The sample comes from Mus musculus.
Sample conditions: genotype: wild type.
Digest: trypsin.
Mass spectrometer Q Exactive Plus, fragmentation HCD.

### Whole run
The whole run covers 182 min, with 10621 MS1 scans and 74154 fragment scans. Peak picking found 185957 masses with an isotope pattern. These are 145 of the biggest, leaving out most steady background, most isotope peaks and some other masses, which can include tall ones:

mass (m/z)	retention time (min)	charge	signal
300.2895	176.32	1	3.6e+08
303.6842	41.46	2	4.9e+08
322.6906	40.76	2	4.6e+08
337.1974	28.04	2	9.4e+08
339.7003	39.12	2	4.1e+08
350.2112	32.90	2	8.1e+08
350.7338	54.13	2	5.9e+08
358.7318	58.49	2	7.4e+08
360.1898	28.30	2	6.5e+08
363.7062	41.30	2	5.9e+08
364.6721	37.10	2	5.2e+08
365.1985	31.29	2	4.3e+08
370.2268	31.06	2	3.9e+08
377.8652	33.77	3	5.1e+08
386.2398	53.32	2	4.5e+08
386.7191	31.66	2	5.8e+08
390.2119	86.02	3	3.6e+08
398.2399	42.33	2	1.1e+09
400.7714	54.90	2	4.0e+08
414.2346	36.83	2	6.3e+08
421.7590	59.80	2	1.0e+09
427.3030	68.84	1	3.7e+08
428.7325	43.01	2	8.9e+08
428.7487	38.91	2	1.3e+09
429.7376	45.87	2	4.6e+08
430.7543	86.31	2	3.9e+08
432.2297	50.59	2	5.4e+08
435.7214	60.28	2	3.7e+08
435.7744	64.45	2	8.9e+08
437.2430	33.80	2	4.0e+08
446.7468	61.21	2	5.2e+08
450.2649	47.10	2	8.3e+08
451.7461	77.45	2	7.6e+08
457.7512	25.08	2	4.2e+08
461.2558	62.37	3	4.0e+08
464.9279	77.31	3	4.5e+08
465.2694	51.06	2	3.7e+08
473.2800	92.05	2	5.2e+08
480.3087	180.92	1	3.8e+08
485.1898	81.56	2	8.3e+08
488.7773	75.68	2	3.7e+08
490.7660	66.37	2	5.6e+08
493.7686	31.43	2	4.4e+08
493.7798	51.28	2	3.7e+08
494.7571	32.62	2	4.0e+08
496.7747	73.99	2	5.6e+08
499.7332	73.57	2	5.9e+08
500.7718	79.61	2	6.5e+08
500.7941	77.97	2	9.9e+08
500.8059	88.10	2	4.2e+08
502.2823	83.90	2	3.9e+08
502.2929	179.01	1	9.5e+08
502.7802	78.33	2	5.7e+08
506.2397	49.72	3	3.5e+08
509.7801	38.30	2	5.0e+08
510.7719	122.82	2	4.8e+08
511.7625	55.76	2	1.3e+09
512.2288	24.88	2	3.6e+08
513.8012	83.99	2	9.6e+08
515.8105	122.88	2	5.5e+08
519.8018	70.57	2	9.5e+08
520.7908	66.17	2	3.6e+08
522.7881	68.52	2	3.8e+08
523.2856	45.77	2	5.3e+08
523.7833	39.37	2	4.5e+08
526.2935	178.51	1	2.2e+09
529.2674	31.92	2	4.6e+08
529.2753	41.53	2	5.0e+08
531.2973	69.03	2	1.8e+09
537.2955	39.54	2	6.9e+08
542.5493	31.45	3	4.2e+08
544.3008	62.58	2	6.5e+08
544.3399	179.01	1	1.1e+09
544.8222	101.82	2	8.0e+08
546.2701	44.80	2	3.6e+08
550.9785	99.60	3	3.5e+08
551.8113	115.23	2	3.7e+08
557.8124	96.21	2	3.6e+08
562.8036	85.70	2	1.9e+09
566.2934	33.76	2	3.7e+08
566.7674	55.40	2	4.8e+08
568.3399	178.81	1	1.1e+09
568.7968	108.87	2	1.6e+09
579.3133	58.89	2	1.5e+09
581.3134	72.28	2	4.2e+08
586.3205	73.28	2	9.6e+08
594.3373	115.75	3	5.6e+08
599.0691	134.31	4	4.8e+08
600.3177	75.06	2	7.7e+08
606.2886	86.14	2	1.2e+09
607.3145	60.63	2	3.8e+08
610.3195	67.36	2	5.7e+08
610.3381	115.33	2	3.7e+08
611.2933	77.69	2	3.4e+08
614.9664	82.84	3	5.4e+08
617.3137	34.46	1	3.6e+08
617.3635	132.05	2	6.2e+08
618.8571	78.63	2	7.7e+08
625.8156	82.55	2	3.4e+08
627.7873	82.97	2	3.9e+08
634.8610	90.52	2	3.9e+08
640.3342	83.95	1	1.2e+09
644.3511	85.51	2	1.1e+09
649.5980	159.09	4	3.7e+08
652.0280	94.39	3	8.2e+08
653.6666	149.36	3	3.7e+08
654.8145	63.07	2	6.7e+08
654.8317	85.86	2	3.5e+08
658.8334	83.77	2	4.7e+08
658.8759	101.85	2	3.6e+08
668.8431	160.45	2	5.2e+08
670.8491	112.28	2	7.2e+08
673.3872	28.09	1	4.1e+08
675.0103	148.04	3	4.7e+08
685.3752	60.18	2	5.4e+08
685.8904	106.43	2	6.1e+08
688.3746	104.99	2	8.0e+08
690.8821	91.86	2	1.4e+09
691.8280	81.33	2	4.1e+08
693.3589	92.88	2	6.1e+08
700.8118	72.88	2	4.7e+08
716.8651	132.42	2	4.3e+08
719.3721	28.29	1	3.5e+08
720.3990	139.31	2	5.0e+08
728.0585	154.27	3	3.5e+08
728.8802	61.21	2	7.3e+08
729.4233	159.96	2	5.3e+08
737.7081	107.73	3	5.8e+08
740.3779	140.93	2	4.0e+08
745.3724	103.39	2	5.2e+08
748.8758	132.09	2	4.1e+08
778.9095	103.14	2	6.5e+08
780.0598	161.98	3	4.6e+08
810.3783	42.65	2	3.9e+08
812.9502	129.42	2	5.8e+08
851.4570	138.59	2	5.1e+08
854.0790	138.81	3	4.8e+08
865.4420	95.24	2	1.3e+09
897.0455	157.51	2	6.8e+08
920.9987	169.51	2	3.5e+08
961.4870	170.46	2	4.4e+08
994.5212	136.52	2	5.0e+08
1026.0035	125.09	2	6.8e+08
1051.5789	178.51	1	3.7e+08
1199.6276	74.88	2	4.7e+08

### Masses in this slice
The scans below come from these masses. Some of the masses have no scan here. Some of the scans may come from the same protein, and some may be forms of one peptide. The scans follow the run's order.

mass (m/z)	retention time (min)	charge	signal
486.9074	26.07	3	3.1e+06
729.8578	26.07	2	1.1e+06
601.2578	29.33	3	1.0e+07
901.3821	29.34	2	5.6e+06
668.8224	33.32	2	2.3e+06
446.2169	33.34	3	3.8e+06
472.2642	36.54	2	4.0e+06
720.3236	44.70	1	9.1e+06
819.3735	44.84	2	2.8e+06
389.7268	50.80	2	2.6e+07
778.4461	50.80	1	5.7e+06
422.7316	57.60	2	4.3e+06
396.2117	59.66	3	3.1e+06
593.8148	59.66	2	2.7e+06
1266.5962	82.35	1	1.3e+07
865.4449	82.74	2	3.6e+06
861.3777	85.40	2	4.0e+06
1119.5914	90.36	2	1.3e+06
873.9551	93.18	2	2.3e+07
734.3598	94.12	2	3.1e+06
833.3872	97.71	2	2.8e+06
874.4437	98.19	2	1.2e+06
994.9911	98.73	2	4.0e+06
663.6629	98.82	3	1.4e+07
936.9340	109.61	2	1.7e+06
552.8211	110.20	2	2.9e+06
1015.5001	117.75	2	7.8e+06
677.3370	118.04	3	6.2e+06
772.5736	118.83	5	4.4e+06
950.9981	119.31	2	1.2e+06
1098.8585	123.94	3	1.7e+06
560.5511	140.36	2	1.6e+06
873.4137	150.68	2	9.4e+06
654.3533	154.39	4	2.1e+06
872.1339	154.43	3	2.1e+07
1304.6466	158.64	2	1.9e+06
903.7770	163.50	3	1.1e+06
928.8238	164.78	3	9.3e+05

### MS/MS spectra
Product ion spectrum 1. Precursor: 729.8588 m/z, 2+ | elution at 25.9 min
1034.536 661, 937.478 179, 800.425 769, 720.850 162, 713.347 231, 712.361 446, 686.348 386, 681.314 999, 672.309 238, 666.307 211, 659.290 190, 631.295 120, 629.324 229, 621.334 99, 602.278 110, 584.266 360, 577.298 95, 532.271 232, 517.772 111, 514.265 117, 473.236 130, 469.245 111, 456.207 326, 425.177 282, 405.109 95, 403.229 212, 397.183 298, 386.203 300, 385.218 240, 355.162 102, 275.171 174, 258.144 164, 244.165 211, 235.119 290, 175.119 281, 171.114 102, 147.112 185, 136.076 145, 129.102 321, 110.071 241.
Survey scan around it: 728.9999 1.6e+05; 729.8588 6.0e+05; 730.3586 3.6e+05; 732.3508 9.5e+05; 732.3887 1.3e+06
What each peak is:
imm. H	110.07
y1	175.12
a4	397.18
b4	425.18
y9 2+	469.25
y10 2+	517.77
y11-H2O 2+	577.30
a6	631.30
b6	659.29
y7-NH3	686.35
p-H2O 2+	720.85
y8	800.43
y9	937.48
y10	1034.54
Candidate sequences:
  ATDHPHPSTPATAR	90%

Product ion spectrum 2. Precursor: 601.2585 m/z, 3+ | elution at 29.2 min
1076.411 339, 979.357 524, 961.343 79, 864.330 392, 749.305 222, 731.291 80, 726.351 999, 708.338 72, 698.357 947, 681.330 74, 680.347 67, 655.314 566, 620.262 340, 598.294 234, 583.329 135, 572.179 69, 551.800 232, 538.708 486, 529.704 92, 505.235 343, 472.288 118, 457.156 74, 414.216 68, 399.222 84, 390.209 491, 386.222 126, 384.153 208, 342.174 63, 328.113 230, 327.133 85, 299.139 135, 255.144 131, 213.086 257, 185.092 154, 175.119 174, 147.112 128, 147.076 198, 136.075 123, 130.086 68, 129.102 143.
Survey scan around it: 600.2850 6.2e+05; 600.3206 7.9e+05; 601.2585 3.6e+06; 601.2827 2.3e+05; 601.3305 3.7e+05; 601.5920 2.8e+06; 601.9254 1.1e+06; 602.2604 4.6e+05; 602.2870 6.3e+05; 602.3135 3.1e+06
What each peak is:
y1	175.12
int(PD-CO)	185.09
int(PD)	213.09
int(PDD)	328.11
y4	390.21
int(PDDE)	457.16
y5	505.24
y10-H2O 2+	529.70
y10 2+	538.71
int(PDDED)	572.18
b6	598.29
y6	620.26
b7	655.31
a8	698.36
b8-H2O	708.34
b8	726.35
y7-H2O	731.29
y7	749.31
y8	864.33
y9-H2O	961.34
y9	979.36
y10	1076.41
Candidate sequences:
  RPGATDGAPDDEDDGASR	99%

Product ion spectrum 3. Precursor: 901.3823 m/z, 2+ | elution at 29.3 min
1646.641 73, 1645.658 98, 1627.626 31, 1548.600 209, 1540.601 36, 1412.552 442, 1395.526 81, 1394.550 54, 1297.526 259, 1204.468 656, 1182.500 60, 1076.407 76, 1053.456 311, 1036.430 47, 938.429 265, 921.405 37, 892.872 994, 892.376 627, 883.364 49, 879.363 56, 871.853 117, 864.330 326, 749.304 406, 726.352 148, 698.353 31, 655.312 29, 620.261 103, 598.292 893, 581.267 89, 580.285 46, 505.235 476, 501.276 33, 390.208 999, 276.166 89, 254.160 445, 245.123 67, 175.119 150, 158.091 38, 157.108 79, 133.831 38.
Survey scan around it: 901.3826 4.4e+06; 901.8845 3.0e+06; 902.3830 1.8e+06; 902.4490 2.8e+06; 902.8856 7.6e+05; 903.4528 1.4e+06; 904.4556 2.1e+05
The same neutral mass as scan 2, at another charge and at about the same time. Shared peaks include that scan's b8, y1, y4, y5, y6, y7, y8 and y10.
What each peak is:
y1-H2O	157.11
y1-NH3	158.09
y1	175.12
y2-NH3	245.12
b2	254.16
y4	390.21
y5	505.24
b6-H2O	580.29
b6-NH3	581.27
b6	598.29
y6	620.26
b7	655.31
a8	698.35
b8	726.35
y7	749.30
y8	864.33
p-H2O 2+	892.38
p-NH3 2+	892.87
b10-NH3	921.41
b10	938.43
b11-NH3	1036.43
b11	1053.46
y10	1076.41
b12	1182.50
y12	1204.47
b13	1297.53
b14-H2O	1394.55
b14-NH3	1395.53
b14	1412.55
b16	1540.60
y16	1548.60
y17	1645.66
Candidate sequences:
  RPGATDGAPDDEDDGASR	99%

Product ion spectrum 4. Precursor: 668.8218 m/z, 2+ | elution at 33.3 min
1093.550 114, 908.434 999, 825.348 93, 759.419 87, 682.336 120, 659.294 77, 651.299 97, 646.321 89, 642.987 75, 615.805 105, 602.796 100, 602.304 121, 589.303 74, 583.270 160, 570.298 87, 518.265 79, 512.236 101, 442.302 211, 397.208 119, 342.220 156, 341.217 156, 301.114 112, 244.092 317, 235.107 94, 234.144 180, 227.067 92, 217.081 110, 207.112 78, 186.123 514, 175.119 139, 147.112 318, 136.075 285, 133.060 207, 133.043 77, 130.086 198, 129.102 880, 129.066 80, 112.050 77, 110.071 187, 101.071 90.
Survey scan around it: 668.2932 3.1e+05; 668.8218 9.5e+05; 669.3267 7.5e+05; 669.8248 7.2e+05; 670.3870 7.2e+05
What each peak is:
imm. Q	101.07
y1-H2O	129.10
y1-NH3	130.09
imm. Y	136.08
y1	147.11
int(GK)	186.12
b2-NH3	227.07
y2	234.14
b2	244.09
b3	301.11
y3	397.21
int(PEVGE)	512.24
y5	583.27
y11-H2O 2+	602.30
y11-NH3 2+	602.80
y6	682.34
y8	908.43
y10	1093.55
Candidate sequences:
  DQGKPEVGEYSK	99%

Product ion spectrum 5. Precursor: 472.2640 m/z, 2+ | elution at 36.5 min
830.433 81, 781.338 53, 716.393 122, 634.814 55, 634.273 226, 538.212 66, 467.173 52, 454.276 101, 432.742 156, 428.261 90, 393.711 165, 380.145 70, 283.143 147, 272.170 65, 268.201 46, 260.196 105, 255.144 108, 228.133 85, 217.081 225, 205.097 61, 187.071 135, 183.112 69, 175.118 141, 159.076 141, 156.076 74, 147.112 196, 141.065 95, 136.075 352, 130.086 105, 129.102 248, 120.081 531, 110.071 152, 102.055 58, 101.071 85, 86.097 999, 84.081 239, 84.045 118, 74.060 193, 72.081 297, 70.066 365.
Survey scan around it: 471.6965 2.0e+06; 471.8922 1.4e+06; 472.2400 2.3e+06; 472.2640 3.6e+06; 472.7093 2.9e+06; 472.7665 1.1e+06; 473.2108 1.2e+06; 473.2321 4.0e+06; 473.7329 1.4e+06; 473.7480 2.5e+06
What each peak is:
imm. E-H2O	84.05
imm. K-NH3	84.08
imm. L/I	86.10
imm. Q	101.07
imm. E	102.06
y1-H2O	129.10
y1-NH3	130.09
y1	147.11
b2	228.13
y2	260.20
y6	716.39
y7	830.43
Candidate sequences:
  INAEQQLK	99%

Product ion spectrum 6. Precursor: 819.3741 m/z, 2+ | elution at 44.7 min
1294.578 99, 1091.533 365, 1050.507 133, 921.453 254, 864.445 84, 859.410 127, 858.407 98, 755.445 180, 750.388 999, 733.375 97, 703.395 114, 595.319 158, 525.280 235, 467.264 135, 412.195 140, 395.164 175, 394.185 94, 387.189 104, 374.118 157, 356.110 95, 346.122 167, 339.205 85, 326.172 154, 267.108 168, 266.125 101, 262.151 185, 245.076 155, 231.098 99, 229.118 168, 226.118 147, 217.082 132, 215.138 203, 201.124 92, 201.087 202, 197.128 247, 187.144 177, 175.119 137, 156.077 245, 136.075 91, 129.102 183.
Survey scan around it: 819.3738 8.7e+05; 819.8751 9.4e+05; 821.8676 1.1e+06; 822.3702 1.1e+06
What each peak is:
y1	156.08
a2	187.14
b2-H2O	197.13
b2	215.14
int(ED-CO)	217.08
int(PQ)	226.12
int(TE)	231.10
int(ED)	245.08
y2-H2O	266.13
y2-NH3	267.11
b3-H2O	326.17
int(PQL)	339.21
int(EDE-H2O)	356.11
int(EDE)	374.12
y3-H2O	394.19
y3-NH3	395.16
y3	412.20
int(PQLQ)	467.26
y4	525.28
int(PQLQQ)	595.32
y6-NH3	733.38
y6	750.39
y7	864.45
y8	921.45
y9	1050.51
y11	1294.58
Candidate sequences:
  LTEDEEGNPQLQQH	99%

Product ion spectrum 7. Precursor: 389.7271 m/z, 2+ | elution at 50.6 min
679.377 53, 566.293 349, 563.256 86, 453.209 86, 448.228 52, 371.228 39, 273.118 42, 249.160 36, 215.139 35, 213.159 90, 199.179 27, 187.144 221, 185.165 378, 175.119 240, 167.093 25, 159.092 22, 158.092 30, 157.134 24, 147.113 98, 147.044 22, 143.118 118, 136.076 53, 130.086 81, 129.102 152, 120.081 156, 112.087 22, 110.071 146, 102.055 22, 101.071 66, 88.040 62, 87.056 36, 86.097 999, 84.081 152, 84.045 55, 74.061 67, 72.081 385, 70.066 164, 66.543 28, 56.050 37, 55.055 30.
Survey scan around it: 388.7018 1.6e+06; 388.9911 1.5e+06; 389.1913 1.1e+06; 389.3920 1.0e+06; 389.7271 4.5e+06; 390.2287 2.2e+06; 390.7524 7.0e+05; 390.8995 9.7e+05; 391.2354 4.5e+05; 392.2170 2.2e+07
What each peak is:
imm. V	72.08
imm. T	74.06
imm. K-NH3	84.08
imm. L/I	86.10
imm. N	87.06
imm. F	120.08
y1-H2O	129.10
y1-NH3	130.09
y1	147.11
a2	185.17
b2	213.16
int(GTN)	273.12
b4	371.23
y5	566.29
y6	679.38
Candidate sequences:
  VLGTNFK	95%

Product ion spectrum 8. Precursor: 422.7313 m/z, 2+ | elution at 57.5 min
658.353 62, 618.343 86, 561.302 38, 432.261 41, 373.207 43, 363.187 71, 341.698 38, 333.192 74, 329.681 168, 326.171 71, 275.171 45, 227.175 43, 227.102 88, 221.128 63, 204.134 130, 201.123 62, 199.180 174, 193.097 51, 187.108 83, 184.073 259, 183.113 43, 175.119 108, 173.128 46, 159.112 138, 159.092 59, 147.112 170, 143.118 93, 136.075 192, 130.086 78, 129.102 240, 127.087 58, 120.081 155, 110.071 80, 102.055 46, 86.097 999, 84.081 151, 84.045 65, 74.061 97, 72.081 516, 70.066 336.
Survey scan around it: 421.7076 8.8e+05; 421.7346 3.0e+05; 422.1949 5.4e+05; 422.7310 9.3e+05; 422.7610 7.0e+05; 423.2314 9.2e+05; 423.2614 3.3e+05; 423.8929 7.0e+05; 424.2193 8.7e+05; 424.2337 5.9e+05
What each peak is:
imm. P	70.07
imm. V	72.08
imm. E-H2O	84.05
imm. K-NH3	84.08
imm. E	102.06
y1-H2O	129.10
y1-NH3	130.09
y1	147.11
imm. W	159.09
a2	159.11
b2	187.11
int(PEV)	326.17
y5 2+	329.68
y2	333.19
y3	432.26
y4	561.30
y5	658.35
Candidate sequences:
  VSPEVWK	99%

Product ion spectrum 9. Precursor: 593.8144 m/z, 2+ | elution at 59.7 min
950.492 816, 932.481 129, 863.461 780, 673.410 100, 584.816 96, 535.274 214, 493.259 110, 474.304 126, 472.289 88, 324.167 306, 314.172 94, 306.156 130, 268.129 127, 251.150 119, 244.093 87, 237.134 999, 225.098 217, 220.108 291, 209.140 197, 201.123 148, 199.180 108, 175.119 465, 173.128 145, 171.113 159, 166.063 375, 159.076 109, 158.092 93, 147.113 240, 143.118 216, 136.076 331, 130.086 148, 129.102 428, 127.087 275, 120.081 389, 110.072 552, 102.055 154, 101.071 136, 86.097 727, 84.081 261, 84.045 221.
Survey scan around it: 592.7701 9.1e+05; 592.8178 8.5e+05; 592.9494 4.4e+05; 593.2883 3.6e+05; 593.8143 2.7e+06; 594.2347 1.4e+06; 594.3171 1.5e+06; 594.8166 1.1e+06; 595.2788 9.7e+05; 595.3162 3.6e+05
What each peak is:
imm. E-H2O	84.05
imm. L/I	86.10
imm. E	102.06
imm. H	110.07
imm. Y	136.08
y1-NH3	158.09
int(SI-CO)	173.13
y1	175.12
int(SI)	201.12
a2	209.14
int(HS)	225.10
b2	237.13
b3-H2O	306.16
b3	324.17
y4	474.30
y9-H2O 2+	535.27
y7	863.46
y8-H2O	932.48
y8	950.49
Candidate sequences:
  VHSPYEVSIR	90%

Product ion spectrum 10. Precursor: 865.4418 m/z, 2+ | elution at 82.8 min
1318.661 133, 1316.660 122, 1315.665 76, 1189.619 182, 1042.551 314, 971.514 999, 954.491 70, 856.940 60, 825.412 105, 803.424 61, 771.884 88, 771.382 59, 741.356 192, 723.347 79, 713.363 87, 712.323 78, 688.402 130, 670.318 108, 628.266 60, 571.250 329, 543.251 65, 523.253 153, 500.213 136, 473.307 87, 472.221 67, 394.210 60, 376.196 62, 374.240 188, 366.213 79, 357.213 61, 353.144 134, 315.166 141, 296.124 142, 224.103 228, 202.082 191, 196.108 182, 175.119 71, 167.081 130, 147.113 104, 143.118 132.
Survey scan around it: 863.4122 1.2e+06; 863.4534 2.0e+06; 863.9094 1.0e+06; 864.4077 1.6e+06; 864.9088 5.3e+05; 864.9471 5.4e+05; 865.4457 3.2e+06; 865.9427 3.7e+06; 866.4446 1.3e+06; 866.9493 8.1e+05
What each peak is:
y1	175.12
b2	202.08
b3	315.17
p-NH3 2+	856.94
y11	1316.66
Candidate sequences:
  SNLVDN[Deamidated]TNQVEVLQR	15%
  SNLMRHHRVHTGER	15%
  SNLVDNTN[Deamidated]QVEVLQR	15%
  SNLVDNTNQ[Deamidated]VEVLQR	5%

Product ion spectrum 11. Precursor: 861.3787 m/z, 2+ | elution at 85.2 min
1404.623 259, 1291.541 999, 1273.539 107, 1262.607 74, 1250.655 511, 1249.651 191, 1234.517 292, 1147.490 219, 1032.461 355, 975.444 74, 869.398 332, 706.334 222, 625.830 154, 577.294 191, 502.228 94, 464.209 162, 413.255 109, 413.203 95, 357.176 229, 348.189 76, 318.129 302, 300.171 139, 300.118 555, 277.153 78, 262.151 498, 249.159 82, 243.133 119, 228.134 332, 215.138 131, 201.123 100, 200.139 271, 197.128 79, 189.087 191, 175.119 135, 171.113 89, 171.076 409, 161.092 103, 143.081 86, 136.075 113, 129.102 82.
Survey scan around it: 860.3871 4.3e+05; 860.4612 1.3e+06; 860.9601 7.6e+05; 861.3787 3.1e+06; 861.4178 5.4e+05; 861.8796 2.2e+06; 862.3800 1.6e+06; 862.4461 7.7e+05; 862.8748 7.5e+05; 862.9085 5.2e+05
What each peak is:
imm. Y	136.08
a2	161.09
b2-H2O	171.08
int(LG)	171.11
y1	175.12
b2	189.09
int(LS)	201.12
int(EL-CO)	215.14
int(EL)	243.13
y2	262.15
b3-H2O	300.12
b3	318.13
b4-H2O	413.20
y4	464.21
y5	577.29
y6	706.33
y7	869.40
y8	1032.46
y9	1147.49
y10	1234.52
y11-H2O	1273.54
y11	1291.54
y12	1404.62
Candidate sequences:
  STELGSDYYELSDSR	99%

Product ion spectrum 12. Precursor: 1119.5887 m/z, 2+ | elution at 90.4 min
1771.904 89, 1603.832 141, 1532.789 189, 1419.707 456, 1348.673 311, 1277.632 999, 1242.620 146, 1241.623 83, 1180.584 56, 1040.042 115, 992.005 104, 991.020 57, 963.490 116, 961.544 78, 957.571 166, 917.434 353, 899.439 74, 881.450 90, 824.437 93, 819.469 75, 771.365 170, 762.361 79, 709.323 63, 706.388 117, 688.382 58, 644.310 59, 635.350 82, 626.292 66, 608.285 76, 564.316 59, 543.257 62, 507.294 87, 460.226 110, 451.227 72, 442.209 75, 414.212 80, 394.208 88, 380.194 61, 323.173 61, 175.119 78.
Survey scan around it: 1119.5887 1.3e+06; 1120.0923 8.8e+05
What each peak is:
y1	175.12
int(PGPA)	323.17
int(PGPAA)	394.21
y6	460.23
int(PGPAAI)	507.29
b7	564.32
b8	635.35
b9-H2O	688.38
b9	706.39
b10	819.47
y10	824.44
y11	881.45
b12	961.54
y25 2+	963.49
y26 2+	992.01
y16	1180.58
y17	1277.63
y18	1348.67
y19	1419.71
y20	1532.79
y21	1603.83
y23	1771.90
Candidate sequences:
  GVVGPGPAAIAAPGGGGAGPPAVGGGGGR	99%

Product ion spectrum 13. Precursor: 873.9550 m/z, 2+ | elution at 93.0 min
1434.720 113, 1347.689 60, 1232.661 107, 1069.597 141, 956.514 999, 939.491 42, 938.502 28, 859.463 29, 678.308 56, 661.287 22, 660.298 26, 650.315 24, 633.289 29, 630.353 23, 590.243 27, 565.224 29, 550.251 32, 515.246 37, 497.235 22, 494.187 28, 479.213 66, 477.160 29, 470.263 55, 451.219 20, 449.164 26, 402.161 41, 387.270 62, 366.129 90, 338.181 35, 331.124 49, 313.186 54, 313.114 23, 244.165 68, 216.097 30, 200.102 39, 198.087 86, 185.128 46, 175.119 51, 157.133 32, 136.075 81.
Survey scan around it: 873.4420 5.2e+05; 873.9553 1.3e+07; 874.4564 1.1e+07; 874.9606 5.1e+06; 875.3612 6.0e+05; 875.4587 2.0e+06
What each peak is:
imm. Y	136.08
a2	157.13
y1	175.12
b2	185.13
int(QS-H2O)	198.09
int(AQ)	200.10
int(QS)	216.10
int(QSD-H2O)	313.11
b3	313.19
int(QSD)	331.12
int(SDY)	366.13
y3	387.27
int(AQSD)	402.16
int(SDYI)	479.21
int(QSDY)	494.19
b5-H2O	497.24
b5	515.25
y5	630.35
a6	650.32
b6-H2O	660.30
b6-NH3	661.29
b6	678.31
y7	859.46
y8-H2O	938.50
y8-NH3	939.49
y8	956.51
y9	1069.60
y10	1232.66
y11	1347.69
y12	1434.72
Candidate sequences:
  IAQSDYIPTQQDVLR	99%

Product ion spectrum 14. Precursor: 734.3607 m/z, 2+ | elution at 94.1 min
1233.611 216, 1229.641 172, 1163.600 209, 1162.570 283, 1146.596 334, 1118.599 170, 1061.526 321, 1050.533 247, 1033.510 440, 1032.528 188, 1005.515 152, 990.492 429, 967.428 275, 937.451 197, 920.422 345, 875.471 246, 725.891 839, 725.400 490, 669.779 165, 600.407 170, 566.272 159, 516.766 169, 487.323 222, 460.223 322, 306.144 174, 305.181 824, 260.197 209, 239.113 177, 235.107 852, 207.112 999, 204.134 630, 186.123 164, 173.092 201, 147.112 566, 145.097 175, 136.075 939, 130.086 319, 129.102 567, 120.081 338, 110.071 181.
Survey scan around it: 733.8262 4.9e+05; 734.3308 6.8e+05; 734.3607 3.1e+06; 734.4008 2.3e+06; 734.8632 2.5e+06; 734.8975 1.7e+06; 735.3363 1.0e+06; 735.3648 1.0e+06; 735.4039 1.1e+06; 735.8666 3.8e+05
What each peak is:
y1-H2O	129.10
y1-NH3	130.09
imm. Y	136.08
int(AT-CO)	145.10
y1	147.11
int(AT)	173.09
a2	207.11
b2	235.11
y2	260.20
b3	306.14
b5-H2O	460.22
y5	487.32
y6	600.41
y8	875.47
y9	990.49
y10	1061.53
y11	1162.57
y12	1233.61
Candidate sequences:
  AYATADC[Carbamidomethyl]DLGAVLK	99%

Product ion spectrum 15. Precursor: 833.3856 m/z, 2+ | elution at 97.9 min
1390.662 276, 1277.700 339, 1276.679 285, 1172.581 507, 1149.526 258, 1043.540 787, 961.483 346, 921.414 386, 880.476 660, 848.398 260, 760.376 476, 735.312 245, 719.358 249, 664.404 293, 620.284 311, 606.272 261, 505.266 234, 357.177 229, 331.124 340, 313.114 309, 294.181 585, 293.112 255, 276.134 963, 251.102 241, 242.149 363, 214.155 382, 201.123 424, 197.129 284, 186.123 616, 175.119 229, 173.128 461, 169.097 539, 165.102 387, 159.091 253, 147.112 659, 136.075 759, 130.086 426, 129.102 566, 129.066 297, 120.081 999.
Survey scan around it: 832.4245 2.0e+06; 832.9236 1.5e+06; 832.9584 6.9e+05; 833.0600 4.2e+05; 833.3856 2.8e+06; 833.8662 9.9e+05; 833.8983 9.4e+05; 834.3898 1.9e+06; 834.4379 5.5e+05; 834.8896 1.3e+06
What each peak is:
imm. F	120.08
b2	129.07
y1-H2O	129.10
y1-NH3	130.09
imm. Y	136.08
y1	147.11
y2	294.18
b4-H2O	313.11
b4	331.12
y6	664.40
y8	880.48
y9	1043.54
y10	1172.58
Candidate sequences:
  AGSDYEYSEGTLVFK	99%

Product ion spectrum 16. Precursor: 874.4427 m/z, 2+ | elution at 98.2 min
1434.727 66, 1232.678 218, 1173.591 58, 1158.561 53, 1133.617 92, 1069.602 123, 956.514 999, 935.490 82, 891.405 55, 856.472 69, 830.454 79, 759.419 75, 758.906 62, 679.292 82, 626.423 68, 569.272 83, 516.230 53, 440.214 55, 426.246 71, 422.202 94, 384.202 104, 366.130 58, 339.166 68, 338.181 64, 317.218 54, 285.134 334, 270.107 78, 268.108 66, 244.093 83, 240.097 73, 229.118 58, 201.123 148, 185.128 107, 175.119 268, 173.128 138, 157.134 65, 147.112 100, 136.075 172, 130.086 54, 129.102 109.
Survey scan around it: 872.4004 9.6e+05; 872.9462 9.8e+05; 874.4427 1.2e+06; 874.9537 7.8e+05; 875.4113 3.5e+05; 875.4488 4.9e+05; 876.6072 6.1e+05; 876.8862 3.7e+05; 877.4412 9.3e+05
Compared with scan 13, this peptide measures about 0.98 Da heavier. The peaks in common include scan 13's b2, y1, y8, y9 and y12. Shifted by that mass: that scan's b5 to 516.23, b6 to 679.29.
What each peak is:
imm. Y	136.08
a2	157.13
y1	175.12
b2	185.13
int(QD)	244.09
int(SDY)	366.13
b5	516.23
b6	679.29
y8	956.51
y9	1069.60
y12	1434.73
Candidate sequences:
  IAQ[Deamidated]SDYIPTQQDVLR	90%

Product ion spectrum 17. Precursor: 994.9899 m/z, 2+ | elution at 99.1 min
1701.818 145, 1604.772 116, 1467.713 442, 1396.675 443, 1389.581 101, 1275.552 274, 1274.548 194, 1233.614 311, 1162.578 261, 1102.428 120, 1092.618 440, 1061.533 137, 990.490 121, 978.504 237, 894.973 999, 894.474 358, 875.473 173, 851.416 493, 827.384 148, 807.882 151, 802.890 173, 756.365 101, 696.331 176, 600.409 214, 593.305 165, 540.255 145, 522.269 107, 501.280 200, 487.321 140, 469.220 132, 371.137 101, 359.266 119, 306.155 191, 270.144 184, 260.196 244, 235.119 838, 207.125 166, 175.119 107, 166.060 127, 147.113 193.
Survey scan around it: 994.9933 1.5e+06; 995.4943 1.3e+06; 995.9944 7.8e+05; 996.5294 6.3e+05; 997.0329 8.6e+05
Compared with scan 14, the neutral mass is about 521.26 Da heavier. Recurring here: scan 14's y2, y5, y6, y8, y9, y10, y11 and y12. Shifted by that mass: scan 14's b2 to 756.37 (b7 here).
What each peak is:
y1	147.11
int(PH-CO)	207.13
int(PH)	235.12
y2	260.20
b3-H2O	270.14
int(PHA)	306.16
y3	359.27
int(PHAY)	469.22
y5	487.32
b5	522.27
int(PHAYA)	540.26
b6	593.31
y6	600.41
b7	756.37
y15 2+	802.89
y16 2+	851.42
y8	875.47
y9	990.49
y10	1061.53
y11	1162.58
y12	1233.61
b12	1274.55
b12 13C	1275.55
b13	1389.58
y13	1396.68
y14	1467.71
y15	1604.77
y16	1701.82
Candidate sequences:
  STVPHAYATADC[Carbamidomethyl]DLGAVLK	99%

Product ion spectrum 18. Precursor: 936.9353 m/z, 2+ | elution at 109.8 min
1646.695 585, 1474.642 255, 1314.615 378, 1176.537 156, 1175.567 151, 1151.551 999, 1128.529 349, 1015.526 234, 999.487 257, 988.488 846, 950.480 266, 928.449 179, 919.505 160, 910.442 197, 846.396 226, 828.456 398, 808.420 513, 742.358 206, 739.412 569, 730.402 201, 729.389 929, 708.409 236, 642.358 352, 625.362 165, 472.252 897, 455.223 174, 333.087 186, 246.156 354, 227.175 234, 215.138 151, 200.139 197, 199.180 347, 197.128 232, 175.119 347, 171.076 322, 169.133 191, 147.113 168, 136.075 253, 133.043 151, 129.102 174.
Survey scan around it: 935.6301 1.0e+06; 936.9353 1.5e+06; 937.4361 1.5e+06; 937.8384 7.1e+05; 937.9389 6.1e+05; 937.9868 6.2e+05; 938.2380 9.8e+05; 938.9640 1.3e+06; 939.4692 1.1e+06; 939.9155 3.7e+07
What each peak is:
imm. C(cam)	133.04
imm. Y	136.08
y1	175.12
a2	199.18
b2	227.18
y2	246.16
int(GDC[Carbamidomethyl])	333.09
y4-NH3	455.22
y4	472.25
y6	642.36
y7	729.39
y8	828.46
y9	988.49
y10	1151.55
y11	1314.62
y12	1474.64
y14	1646.70
Candidate sequences:
  ILGDC[Carbamidomethyl]YYC[Carbamidomethyl]VSGLPEAR	99%

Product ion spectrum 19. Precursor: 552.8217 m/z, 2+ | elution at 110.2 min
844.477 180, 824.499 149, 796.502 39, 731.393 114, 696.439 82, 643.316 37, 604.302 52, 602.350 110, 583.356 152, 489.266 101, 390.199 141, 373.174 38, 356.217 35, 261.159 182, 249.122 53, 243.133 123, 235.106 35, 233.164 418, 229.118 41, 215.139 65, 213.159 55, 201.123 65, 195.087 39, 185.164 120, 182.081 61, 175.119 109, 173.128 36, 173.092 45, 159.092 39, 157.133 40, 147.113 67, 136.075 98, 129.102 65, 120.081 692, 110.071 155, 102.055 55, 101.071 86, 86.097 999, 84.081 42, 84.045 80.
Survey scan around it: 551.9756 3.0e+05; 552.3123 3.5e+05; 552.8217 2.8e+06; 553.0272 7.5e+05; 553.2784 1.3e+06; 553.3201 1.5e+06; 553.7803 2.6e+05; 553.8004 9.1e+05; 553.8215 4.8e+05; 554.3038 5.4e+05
What each peak is:
imm. E-H2O	84.05
imm. K-NH3	84.08
imm. L/I	86.10
imm. E	102.06
imm. F	120.08
y1-H2O	129.10
y1	147.11
int(IV-CO)	185.16
int(IV)	213.16
int(LE-CO)	215.14
a2	233.16
int(LE)	243.13
b2	261.16
int(LEI)	356.22
y3-NH3	373.17
y3	390.20
y4	489.27
y5	602.35
y6	731.39
y7	844.48
Candidate sequences:
  LFLEIVNEK	90%

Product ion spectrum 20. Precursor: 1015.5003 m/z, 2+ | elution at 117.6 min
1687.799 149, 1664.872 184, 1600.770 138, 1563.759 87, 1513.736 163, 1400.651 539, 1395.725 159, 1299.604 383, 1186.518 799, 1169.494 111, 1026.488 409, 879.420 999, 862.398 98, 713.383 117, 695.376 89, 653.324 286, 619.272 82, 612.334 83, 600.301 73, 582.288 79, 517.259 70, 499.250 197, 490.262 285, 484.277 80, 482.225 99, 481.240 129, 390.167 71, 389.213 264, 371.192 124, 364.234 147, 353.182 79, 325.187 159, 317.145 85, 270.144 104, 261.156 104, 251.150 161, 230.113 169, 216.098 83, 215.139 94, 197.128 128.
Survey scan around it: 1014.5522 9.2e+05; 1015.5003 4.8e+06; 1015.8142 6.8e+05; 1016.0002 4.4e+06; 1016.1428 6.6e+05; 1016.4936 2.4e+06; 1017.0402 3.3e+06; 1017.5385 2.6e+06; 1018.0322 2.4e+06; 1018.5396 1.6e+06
What each peak is:
b2-H2O	197.13
b2	215.14
int(QS)	216.10
int(TQ)	230.11
y2	261.16
int(TQS)	317.15
b3-H2O	325.19
y4	389.21
int(PEY)	390.17
y5	490.26
b5-H2O	499.25
b5	517.26
b6-H2O	612.33
int(PEYTGA)	619.27
y6	653.32
b7-H2O	713.38
y8-NH3	862.40
y8	879.42
y9	1026.49
y10-NH3	1169.49
y10	1186.52
y11	1299.60
y12	1400.65
y13	1513.74
y14	1600.77
y15	1687.80
Candidate sequences:
  ITQSSLTIC[Carbamidomethyl]FPEYTGANK	99%

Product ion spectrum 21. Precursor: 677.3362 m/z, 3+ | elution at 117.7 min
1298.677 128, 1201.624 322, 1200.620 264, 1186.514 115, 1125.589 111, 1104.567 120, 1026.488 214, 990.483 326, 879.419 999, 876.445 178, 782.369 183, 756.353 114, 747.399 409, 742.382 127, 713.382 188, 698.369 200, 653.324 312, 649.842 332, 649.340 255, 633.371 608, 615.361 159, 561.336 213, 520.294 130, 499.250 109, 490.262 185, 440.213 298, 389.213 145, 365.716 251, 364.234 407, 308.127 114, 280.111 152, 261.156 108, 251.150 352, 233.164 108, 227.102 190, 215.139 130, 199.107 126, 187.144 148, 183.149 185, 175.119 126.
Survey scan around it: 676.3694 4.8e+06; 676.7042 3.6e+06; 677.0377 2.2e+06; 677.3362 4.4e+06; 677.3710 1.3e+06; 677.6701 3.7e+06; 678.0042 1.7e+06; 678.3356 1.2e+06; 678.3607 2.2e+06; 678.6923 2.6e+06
Same neutral mass as scan 20, in a different charge state and at about the same time. Shared peaks include scan 20's b2, y2, y4, y5, y6, y8, y9 and y10.
What each peak is:
a2	187.14
b2	215.14
y2	261.16
y4	389.21
y8 2+	440.21
y5	490.26
b5-H2O	499.25
y6	653.32
b7-H2O	713.38
y7	782.37
y8	879.42
y9	1026.49
y10	1186.51
Candidate sequences:
  ITQSSLTIC[Carbamidomethyl]FPEYTGANK	99%
Probably co-isolated: LHLPTAPPPLNEGESLVSR, charge 3, m/z 676.37; its peaks: y1 175.12, b2 251.15, b3 364.23, y5 561.34, b6 633.37, y7 747.40, y8 876.45, y9 990.48, y11 1200.62

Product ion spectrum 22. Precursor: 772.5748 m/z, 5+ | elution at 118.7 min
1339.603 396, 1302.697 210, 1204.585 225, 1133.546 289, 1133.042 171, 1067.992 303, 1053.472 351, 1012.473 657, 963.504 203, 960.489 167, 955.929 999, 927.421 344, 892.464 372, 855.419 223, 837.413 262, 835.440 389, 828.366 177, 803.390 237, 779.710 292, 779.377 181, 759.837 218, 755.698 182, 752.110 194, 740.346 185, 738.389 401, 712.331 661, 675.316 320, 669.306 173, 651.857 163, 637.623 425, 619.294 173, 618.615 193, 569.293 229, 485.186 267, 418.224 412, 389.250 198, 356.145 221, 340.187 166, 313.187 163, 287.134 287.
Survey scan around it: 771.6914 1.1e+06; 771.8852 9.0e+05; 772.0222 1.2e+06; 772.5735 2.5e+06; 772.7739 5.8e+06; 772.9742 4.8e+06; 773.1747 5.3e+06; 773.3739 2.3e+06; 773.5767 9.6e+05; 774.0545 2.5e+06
What each peak is:
b4	287.13
int(ALQ)	313.19
int(PEL)	340.19
int(PEE)	356.15
y3	389.25
y7 2+	418.22
int(PEEE)	485.19
int(PELGTA)	569.29
y16 3+	618.62
y17 3+	637.62
int(PEEELA)	669.31
y18 3+	675.32
y6	738.39
y20 3+	755.70
y13 2+	759.84
y21 3+	779.38
y21 3+ 13C	779.71
y14 2+	828.37
y7	835.44
b10-H2O	837.41
b10	855.42
y8	892.46
y16 2+	927.42
y17 2+	955.93
y9	963.50
y18 2+	1012.47
y19-NH3 2+	1067.99
y20 2+	1133.04
y20 2+ 13C	1133.55
b14	1339.60
Candidate sequences:
  GTGAPELGTAPEEELAALQLGPTHHEC[Carbamidomethyl]EAGPPHDTLR	90%

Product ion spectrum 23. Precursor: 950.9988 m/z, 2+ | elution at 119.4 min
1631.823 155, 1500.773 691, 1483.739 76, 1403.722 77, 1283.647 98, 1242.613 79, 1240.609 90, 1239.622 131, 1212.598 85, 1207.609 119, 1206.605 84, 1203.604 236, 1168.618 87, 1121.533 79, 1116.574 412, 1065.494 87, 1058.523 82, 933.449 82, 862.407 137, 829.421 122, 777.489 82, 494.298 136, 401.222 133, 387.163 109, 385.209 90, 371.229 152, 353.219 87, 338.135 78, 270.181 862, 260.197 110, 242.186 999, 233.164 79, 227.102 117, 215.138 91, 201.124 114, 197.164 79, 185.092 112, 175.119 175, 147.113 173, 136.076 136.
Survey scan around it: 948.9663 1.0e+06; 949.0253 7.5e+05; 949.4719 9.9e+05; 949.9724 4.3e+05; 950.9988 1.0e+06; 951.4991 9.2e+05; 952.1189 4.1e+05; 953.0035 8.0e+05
What each peak is:
y1	147.11
int(PS)	185.09
int(SL)	201.12
a2	242.19
b2	270.18
int(PSLS)	385.21
b3	401.22
y10	1116.57
y11	1203.60
y13	1403.72
y14-NH3	1483.74
y14	1500.77
y15	1631.82
Candidate sequences:
  [Carbamidomethyl]-VLMPSLSPTMEQGNIVK	35%

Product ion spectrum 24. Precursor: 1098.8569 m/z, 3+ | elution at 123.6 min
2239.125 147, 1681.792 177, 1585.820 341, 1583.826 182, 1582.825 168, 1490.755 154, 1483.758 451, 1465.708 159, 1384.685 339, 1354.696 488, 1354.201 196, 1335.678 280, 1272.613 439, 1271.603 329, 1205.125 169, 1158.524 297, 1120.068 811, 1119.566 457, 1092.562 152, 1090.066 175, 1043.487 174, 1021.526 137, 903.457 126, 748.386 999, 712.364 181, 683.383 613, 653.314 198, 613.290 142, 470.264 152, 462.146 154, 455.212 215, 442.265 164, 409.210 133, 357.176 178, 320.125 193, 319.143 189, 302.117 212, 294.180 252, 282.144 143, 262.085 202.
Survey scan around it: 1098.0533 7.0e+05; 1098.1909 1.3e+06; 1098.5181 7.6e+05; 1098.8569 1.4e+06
What each peak is: none
Candidate sequences: none found

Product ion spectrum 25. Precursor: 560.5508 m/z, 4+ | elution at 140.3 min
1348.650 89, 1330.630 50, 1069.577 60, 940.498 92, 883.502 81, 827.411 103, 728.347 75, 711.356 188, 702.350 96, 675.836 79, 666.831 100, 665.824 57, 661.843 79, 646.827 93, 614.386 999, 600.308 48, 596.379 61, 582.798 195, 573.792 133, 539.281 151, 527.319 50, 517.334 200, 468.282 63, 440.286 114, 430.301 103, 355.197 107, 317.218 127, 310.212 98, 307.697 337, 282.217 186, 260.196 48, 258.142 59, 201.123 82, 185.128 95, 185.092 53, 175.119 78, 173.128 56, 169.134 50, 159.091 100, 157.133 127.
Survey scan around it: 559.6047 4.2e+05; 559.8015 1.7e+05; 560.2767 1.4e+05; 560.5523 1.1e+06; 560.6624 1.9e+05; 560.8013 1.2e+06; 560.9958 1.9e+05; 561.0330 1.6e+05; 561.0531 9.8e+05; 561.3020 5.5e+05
What each peak is: none
Candidate sequences: no reliable match

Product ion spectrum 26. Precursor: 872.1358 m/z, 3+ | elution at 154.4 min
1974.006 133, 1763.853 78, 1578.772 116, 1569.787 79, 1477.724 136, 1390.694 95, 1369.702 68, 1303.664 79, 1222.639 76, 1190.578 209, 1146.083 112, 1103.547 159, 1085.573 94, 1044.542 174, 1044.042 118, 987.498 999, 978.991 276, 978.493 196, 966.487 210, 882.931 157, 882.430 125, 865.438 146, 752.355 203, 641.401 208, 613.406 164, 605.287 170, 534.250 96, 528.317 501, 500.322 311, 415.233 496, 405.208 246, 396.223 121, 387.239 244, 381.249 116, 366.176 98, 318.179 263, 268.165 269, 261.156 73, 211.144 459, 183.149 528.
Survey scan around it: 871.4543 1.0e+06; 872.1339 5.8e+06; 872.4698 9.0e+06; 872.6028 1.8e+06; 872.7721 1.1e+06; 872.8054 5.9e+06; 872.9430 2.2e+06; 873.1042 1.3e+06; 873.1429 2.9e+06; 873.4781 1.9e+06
What each peak is:
a2	183.15
b2	211.14
y2	261.16
int(PIG)	268.17
y3	318.18
b4	381.25
int(PLGQ)	396.22
y4	405.21
int(PIGF)	415.23
a5	500.32
b5	528.32
y5	534.25
y6	605.29
a6	613.41
b6	641.40
y7	752.36
y8	865.44
y17 2+	882.43
y17 2+ 13C	882.93
y9	966.49
y19-H2O 2+	978.49
y19-NH3 2+	978.99
y19 2+	987.50
y20 2+	1044.04
y20 2+ 13C	1044.54
y10	1103.55
y22 2+	1146.08
y11	1190.58
y12	1303.66
y13	1390.69
y14	1477.72
y15	1578.77
y17	1763.85
y19	1974.01
Candidate sequences:
  IPIGFIPLGQTSSLSHTLFAESGNK	99%

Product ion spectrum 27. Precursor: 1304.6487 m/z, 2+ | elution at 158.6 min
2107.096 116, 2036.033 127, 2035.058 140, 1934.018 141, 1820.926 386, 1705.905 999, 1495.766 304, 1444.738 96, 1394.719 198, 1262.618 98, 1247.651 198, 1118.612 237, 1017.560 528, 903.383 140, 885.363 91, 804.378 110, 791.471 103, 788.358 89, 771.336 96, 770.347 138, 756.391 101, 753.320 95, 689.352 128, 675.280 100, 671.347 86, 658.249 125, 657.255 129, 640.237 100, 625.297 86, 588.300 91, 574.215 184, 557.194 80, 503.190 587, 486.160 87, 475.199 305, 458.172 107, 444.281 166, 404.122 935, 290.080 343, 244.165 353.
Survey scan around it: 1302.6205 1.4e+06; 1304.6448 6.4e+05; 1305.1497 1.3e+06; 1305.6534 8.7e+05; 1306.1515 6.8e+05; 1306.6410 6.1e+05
What each peak is:
y2	244.17
b2	290.08
b3	404.12
y4	444.28
a4	475.20
b4-NH3	486.16
b4	503.19
int(PITFE)	588.30
b6-NH3	658.25
b6	675.28
y12-NH3 2+	689.35
b7-H2O	770.35
b7-NH3	771.34
b7	788.36
y7	791.47
b8	903.38
y9	1017.56
y10	1118.61
y11	1247.65
y12	1394.72
y13	1495.77
y15	1705.91
y16	1820.93
y17	1934.02
y18	2035.06
Candidate sequences:
  C[Carbamidomethyl]ENVATLDPITFETPESFISLPK	99%

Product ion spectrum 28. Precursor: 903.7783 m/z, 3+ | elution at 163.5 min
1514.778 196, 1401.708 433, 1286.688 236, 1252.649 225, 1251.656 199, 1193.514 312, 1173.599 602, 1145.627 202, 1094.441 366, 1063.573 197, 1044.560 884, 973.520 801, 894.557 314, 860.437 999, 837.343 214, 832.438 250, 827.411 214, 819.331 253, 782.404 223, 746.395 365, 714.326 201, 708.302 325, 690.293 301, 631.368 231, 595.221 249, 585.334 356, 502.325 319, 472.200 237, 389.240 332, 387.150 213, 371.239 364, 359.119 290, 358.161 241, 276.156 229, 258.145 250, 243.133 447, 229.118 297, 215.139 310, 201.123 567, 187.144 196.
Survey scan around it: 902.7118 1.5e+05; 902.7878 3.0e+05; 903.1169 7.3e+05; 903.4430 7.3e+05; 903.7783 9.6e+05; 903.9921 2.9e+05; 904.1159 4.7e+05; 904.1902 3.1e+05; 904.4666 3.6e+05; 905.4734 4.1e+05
What each peak is:
int(LD-CO)	201.12
int(LE-CO)	215.14
int(LD)	229.12
int(LE)	243.13
y2-H2O	258.15
y2	276.16
int(DLE)	358.16
int(NDE)	359.12
int(EEQ)	387.15
y3	389.24
int(LNDE)	472.20
y4	502.33
b5	595.22
y5	631.37
b6-H2O	690.29
b6	708.30
y6	746.40
b7-H2O	819.33
b7	837.34
y7	860.44
y8	973.52
y9	1044.56
b9	1094.44
y10	1173.60
b10	1193.51
y11	1286.69
y12	1401.71
y13	1514.78
Candidate sequences:
  TTC[Carbamidomethyl]TMLEEQVLDLEALNDELLEK at M+2	99%

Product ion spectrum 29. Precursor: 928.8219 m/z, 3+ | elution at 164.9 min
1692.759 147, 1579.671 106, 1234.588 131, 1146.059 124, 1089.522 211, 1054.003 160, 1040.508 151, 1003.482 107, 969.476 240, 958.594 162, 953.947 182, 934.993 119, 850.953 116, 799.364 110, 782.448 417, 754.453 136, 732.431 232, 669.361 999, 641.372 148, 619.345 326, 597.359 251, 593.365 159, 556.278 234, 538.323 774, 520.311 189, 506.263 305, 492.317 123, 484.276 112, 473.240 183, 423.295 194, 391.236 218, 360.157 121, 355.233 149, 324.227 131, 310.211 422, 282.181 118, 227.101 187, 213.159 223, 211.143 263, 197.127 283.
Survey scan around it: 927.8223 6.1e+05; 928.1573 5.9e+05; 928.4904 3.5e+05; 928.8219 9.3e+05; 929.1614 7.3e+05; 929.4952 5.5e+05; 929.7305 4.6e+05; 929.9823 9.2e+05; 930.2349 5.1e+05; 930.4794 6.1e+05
What each peak is:
b2	213.16
int(APL)	282.18
int(PLL)	324.23
y6	799.36
y16 2+	953.95
y8	969.48
y17 2+	1003.48
y9	1040.51
y18 2+	1054.00
y19 2+	1089.52
y20 2+	1146.06
y10	1234.59
y13	1579.67
y14	1692.76
Candidate sequences:
  LVAPLLATVTILDDDH[Carbamidomethyl]AGIFSFQDR	85%

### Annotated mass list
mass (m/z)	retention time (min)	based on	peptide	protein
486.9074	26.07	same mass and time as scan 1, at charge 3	ATDHPHPSTPATAR	Cit
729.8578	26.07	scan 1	ATDHPHPSTPATAR	Cit
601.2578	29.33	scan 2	RPGATDGAPDDEDDGASR	Slc8a2
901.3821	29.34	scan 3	RPGATDGAPDDEDDGASR	Slc8a2
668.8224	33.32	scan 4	DQGKPEVGEYSK	Cit
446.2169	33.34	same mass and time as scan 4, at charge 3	DQGKPEVGEYSK	Cit
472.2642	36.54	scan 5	INAEQQLK	Cit
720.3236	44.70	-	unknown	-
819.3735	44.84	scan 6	LTEDEEGNPQLQQH	Pdhx
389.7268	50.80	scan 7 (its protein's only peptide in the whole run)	VLGTNFK	Lcn6 (rests on one peptide)
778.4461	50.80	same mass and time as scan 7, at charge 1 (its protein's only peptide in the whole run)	VLGTNFK	Lcn6 (rests on one peptide)
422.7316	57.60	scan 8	VSPEVWK	Agk
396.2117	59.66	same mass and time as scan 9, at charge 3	VHSPYEVSIR	Snap47
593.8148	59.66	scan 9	VHSPYEVSIR	Snap47
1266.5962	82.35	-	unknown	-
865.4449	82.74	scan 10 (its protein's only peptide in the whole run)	SNLVDN[Deamidated]TNQVEVLQR (only a guess)	Ddx19a, if the peptide is right (rests on one peptide)
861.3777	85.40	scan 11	STELGSDYYELSDSR	Map2
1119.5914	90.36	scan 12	GVVGPGPAAIAAPGGGGAGPPAVGGGGGR	Osbp
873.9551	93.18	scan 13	IAQSDYIPTQQDVLR	Gnai2
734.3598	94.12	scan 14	AYATADC[Carbamidomethyl]DLGAVLK	Pdhx
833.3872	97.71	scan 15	AGSDYEYSEGTLVFK	Slc8a2
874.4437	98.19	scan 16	IAQ[Deamidated]SDYIPTQQDVLR	Gnai2
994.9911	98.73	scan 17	STVPHAYATADC[Carbamidomethyl]DLGAVLK	Pdhx
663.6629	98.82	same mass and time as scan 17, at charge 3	STVPHAYATADC[Carbamidomethyl]DLGAVLK	Pdhx
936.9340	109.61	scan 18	ILGDC[Carbamidomethyl]YYC[Carbamidomethyl]VSGLPEAR	Adcy5 (or a close relative)
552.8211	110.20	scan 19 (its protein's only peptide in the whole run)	LFLEIVNEK	Abhd6 (rests on one peptide)
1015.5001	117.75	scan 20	ITQSSLTIC[Carbamidomethyl]FPEYTGANK	Gnai2
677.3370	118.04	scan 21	ITQSSLTIC[Carbamidomethyl]FPEYTGANK	Gnai2
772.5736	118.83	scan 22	GTGAPELGTAPEEELAALQLGPTHHEC[Carbamidomethyl]EAGPPHDTLR	Nlgn3
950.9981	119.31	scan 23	[Carbamidomethyl]-VLMPSLSPTMEQGNIVK (only a guess)	Pdhx, if the peptide is right
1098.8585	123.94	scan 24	unknown	-
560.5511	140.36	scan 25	unknown	-
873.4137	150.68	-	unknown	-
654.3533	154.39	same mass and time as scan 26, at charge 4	IPIGFIPLGQTSSLSHTLFAESGNK	Agk
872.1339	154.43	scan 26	IPIGFIPLGQTSSLSHTLFAESGNK	Agk
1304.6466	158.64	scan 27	C[Carbamidomethyl]ENVATLDPITFETPESFISLPK	Nrxn1
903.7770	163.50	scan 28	TTC[Carbamidomethyl]TMLEEQVLDLEALNDELLEK at M+2	Cit
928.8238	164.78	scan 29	LVAPLLATVTILDDDH[Carbamidomethyl]AGIFSFQDR	Slc8a2

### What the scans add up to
- Scans 1, 4, 5 and 28: 4 peptides of Citron Rho-interacting kinase (Cit, P49025). These scans cover residues 614-625, 629-636, 1058-1080 and 1324-1337 of its 2055 residues.
- Scans 2, 3, 15 and 29: 3 peptides of Sodium/calcium exchanger 2 (Slc8a2, Q8K596). These scans cover residues 378-395, 440-454 and 506-530 of its 921 residues.
- Scans 6, 14 and 17: 3 peptides of Pyruvate dehydrogenase protein X component, mitochondrial (Pdhx, Q8BKZ9). These scans cover residues 296-314 and 451-464 of its 501 residues. Scan 23 may belong here too.
- Scans 8 and 26: 2 peptides of Acylglycerol kinase, mitochondrial (Agk, Q9ESW4). These scans cover residues 147-171 and 297-303 of its 421 residues.
- Scans 13, 16, 20 and 21: 2 peptides of Guanine nucleotide-binding protein G(i) subunit alpha-2 (Gnai2, P08752). These scans cover residues 163-177 and 279-296 of its 355 residues.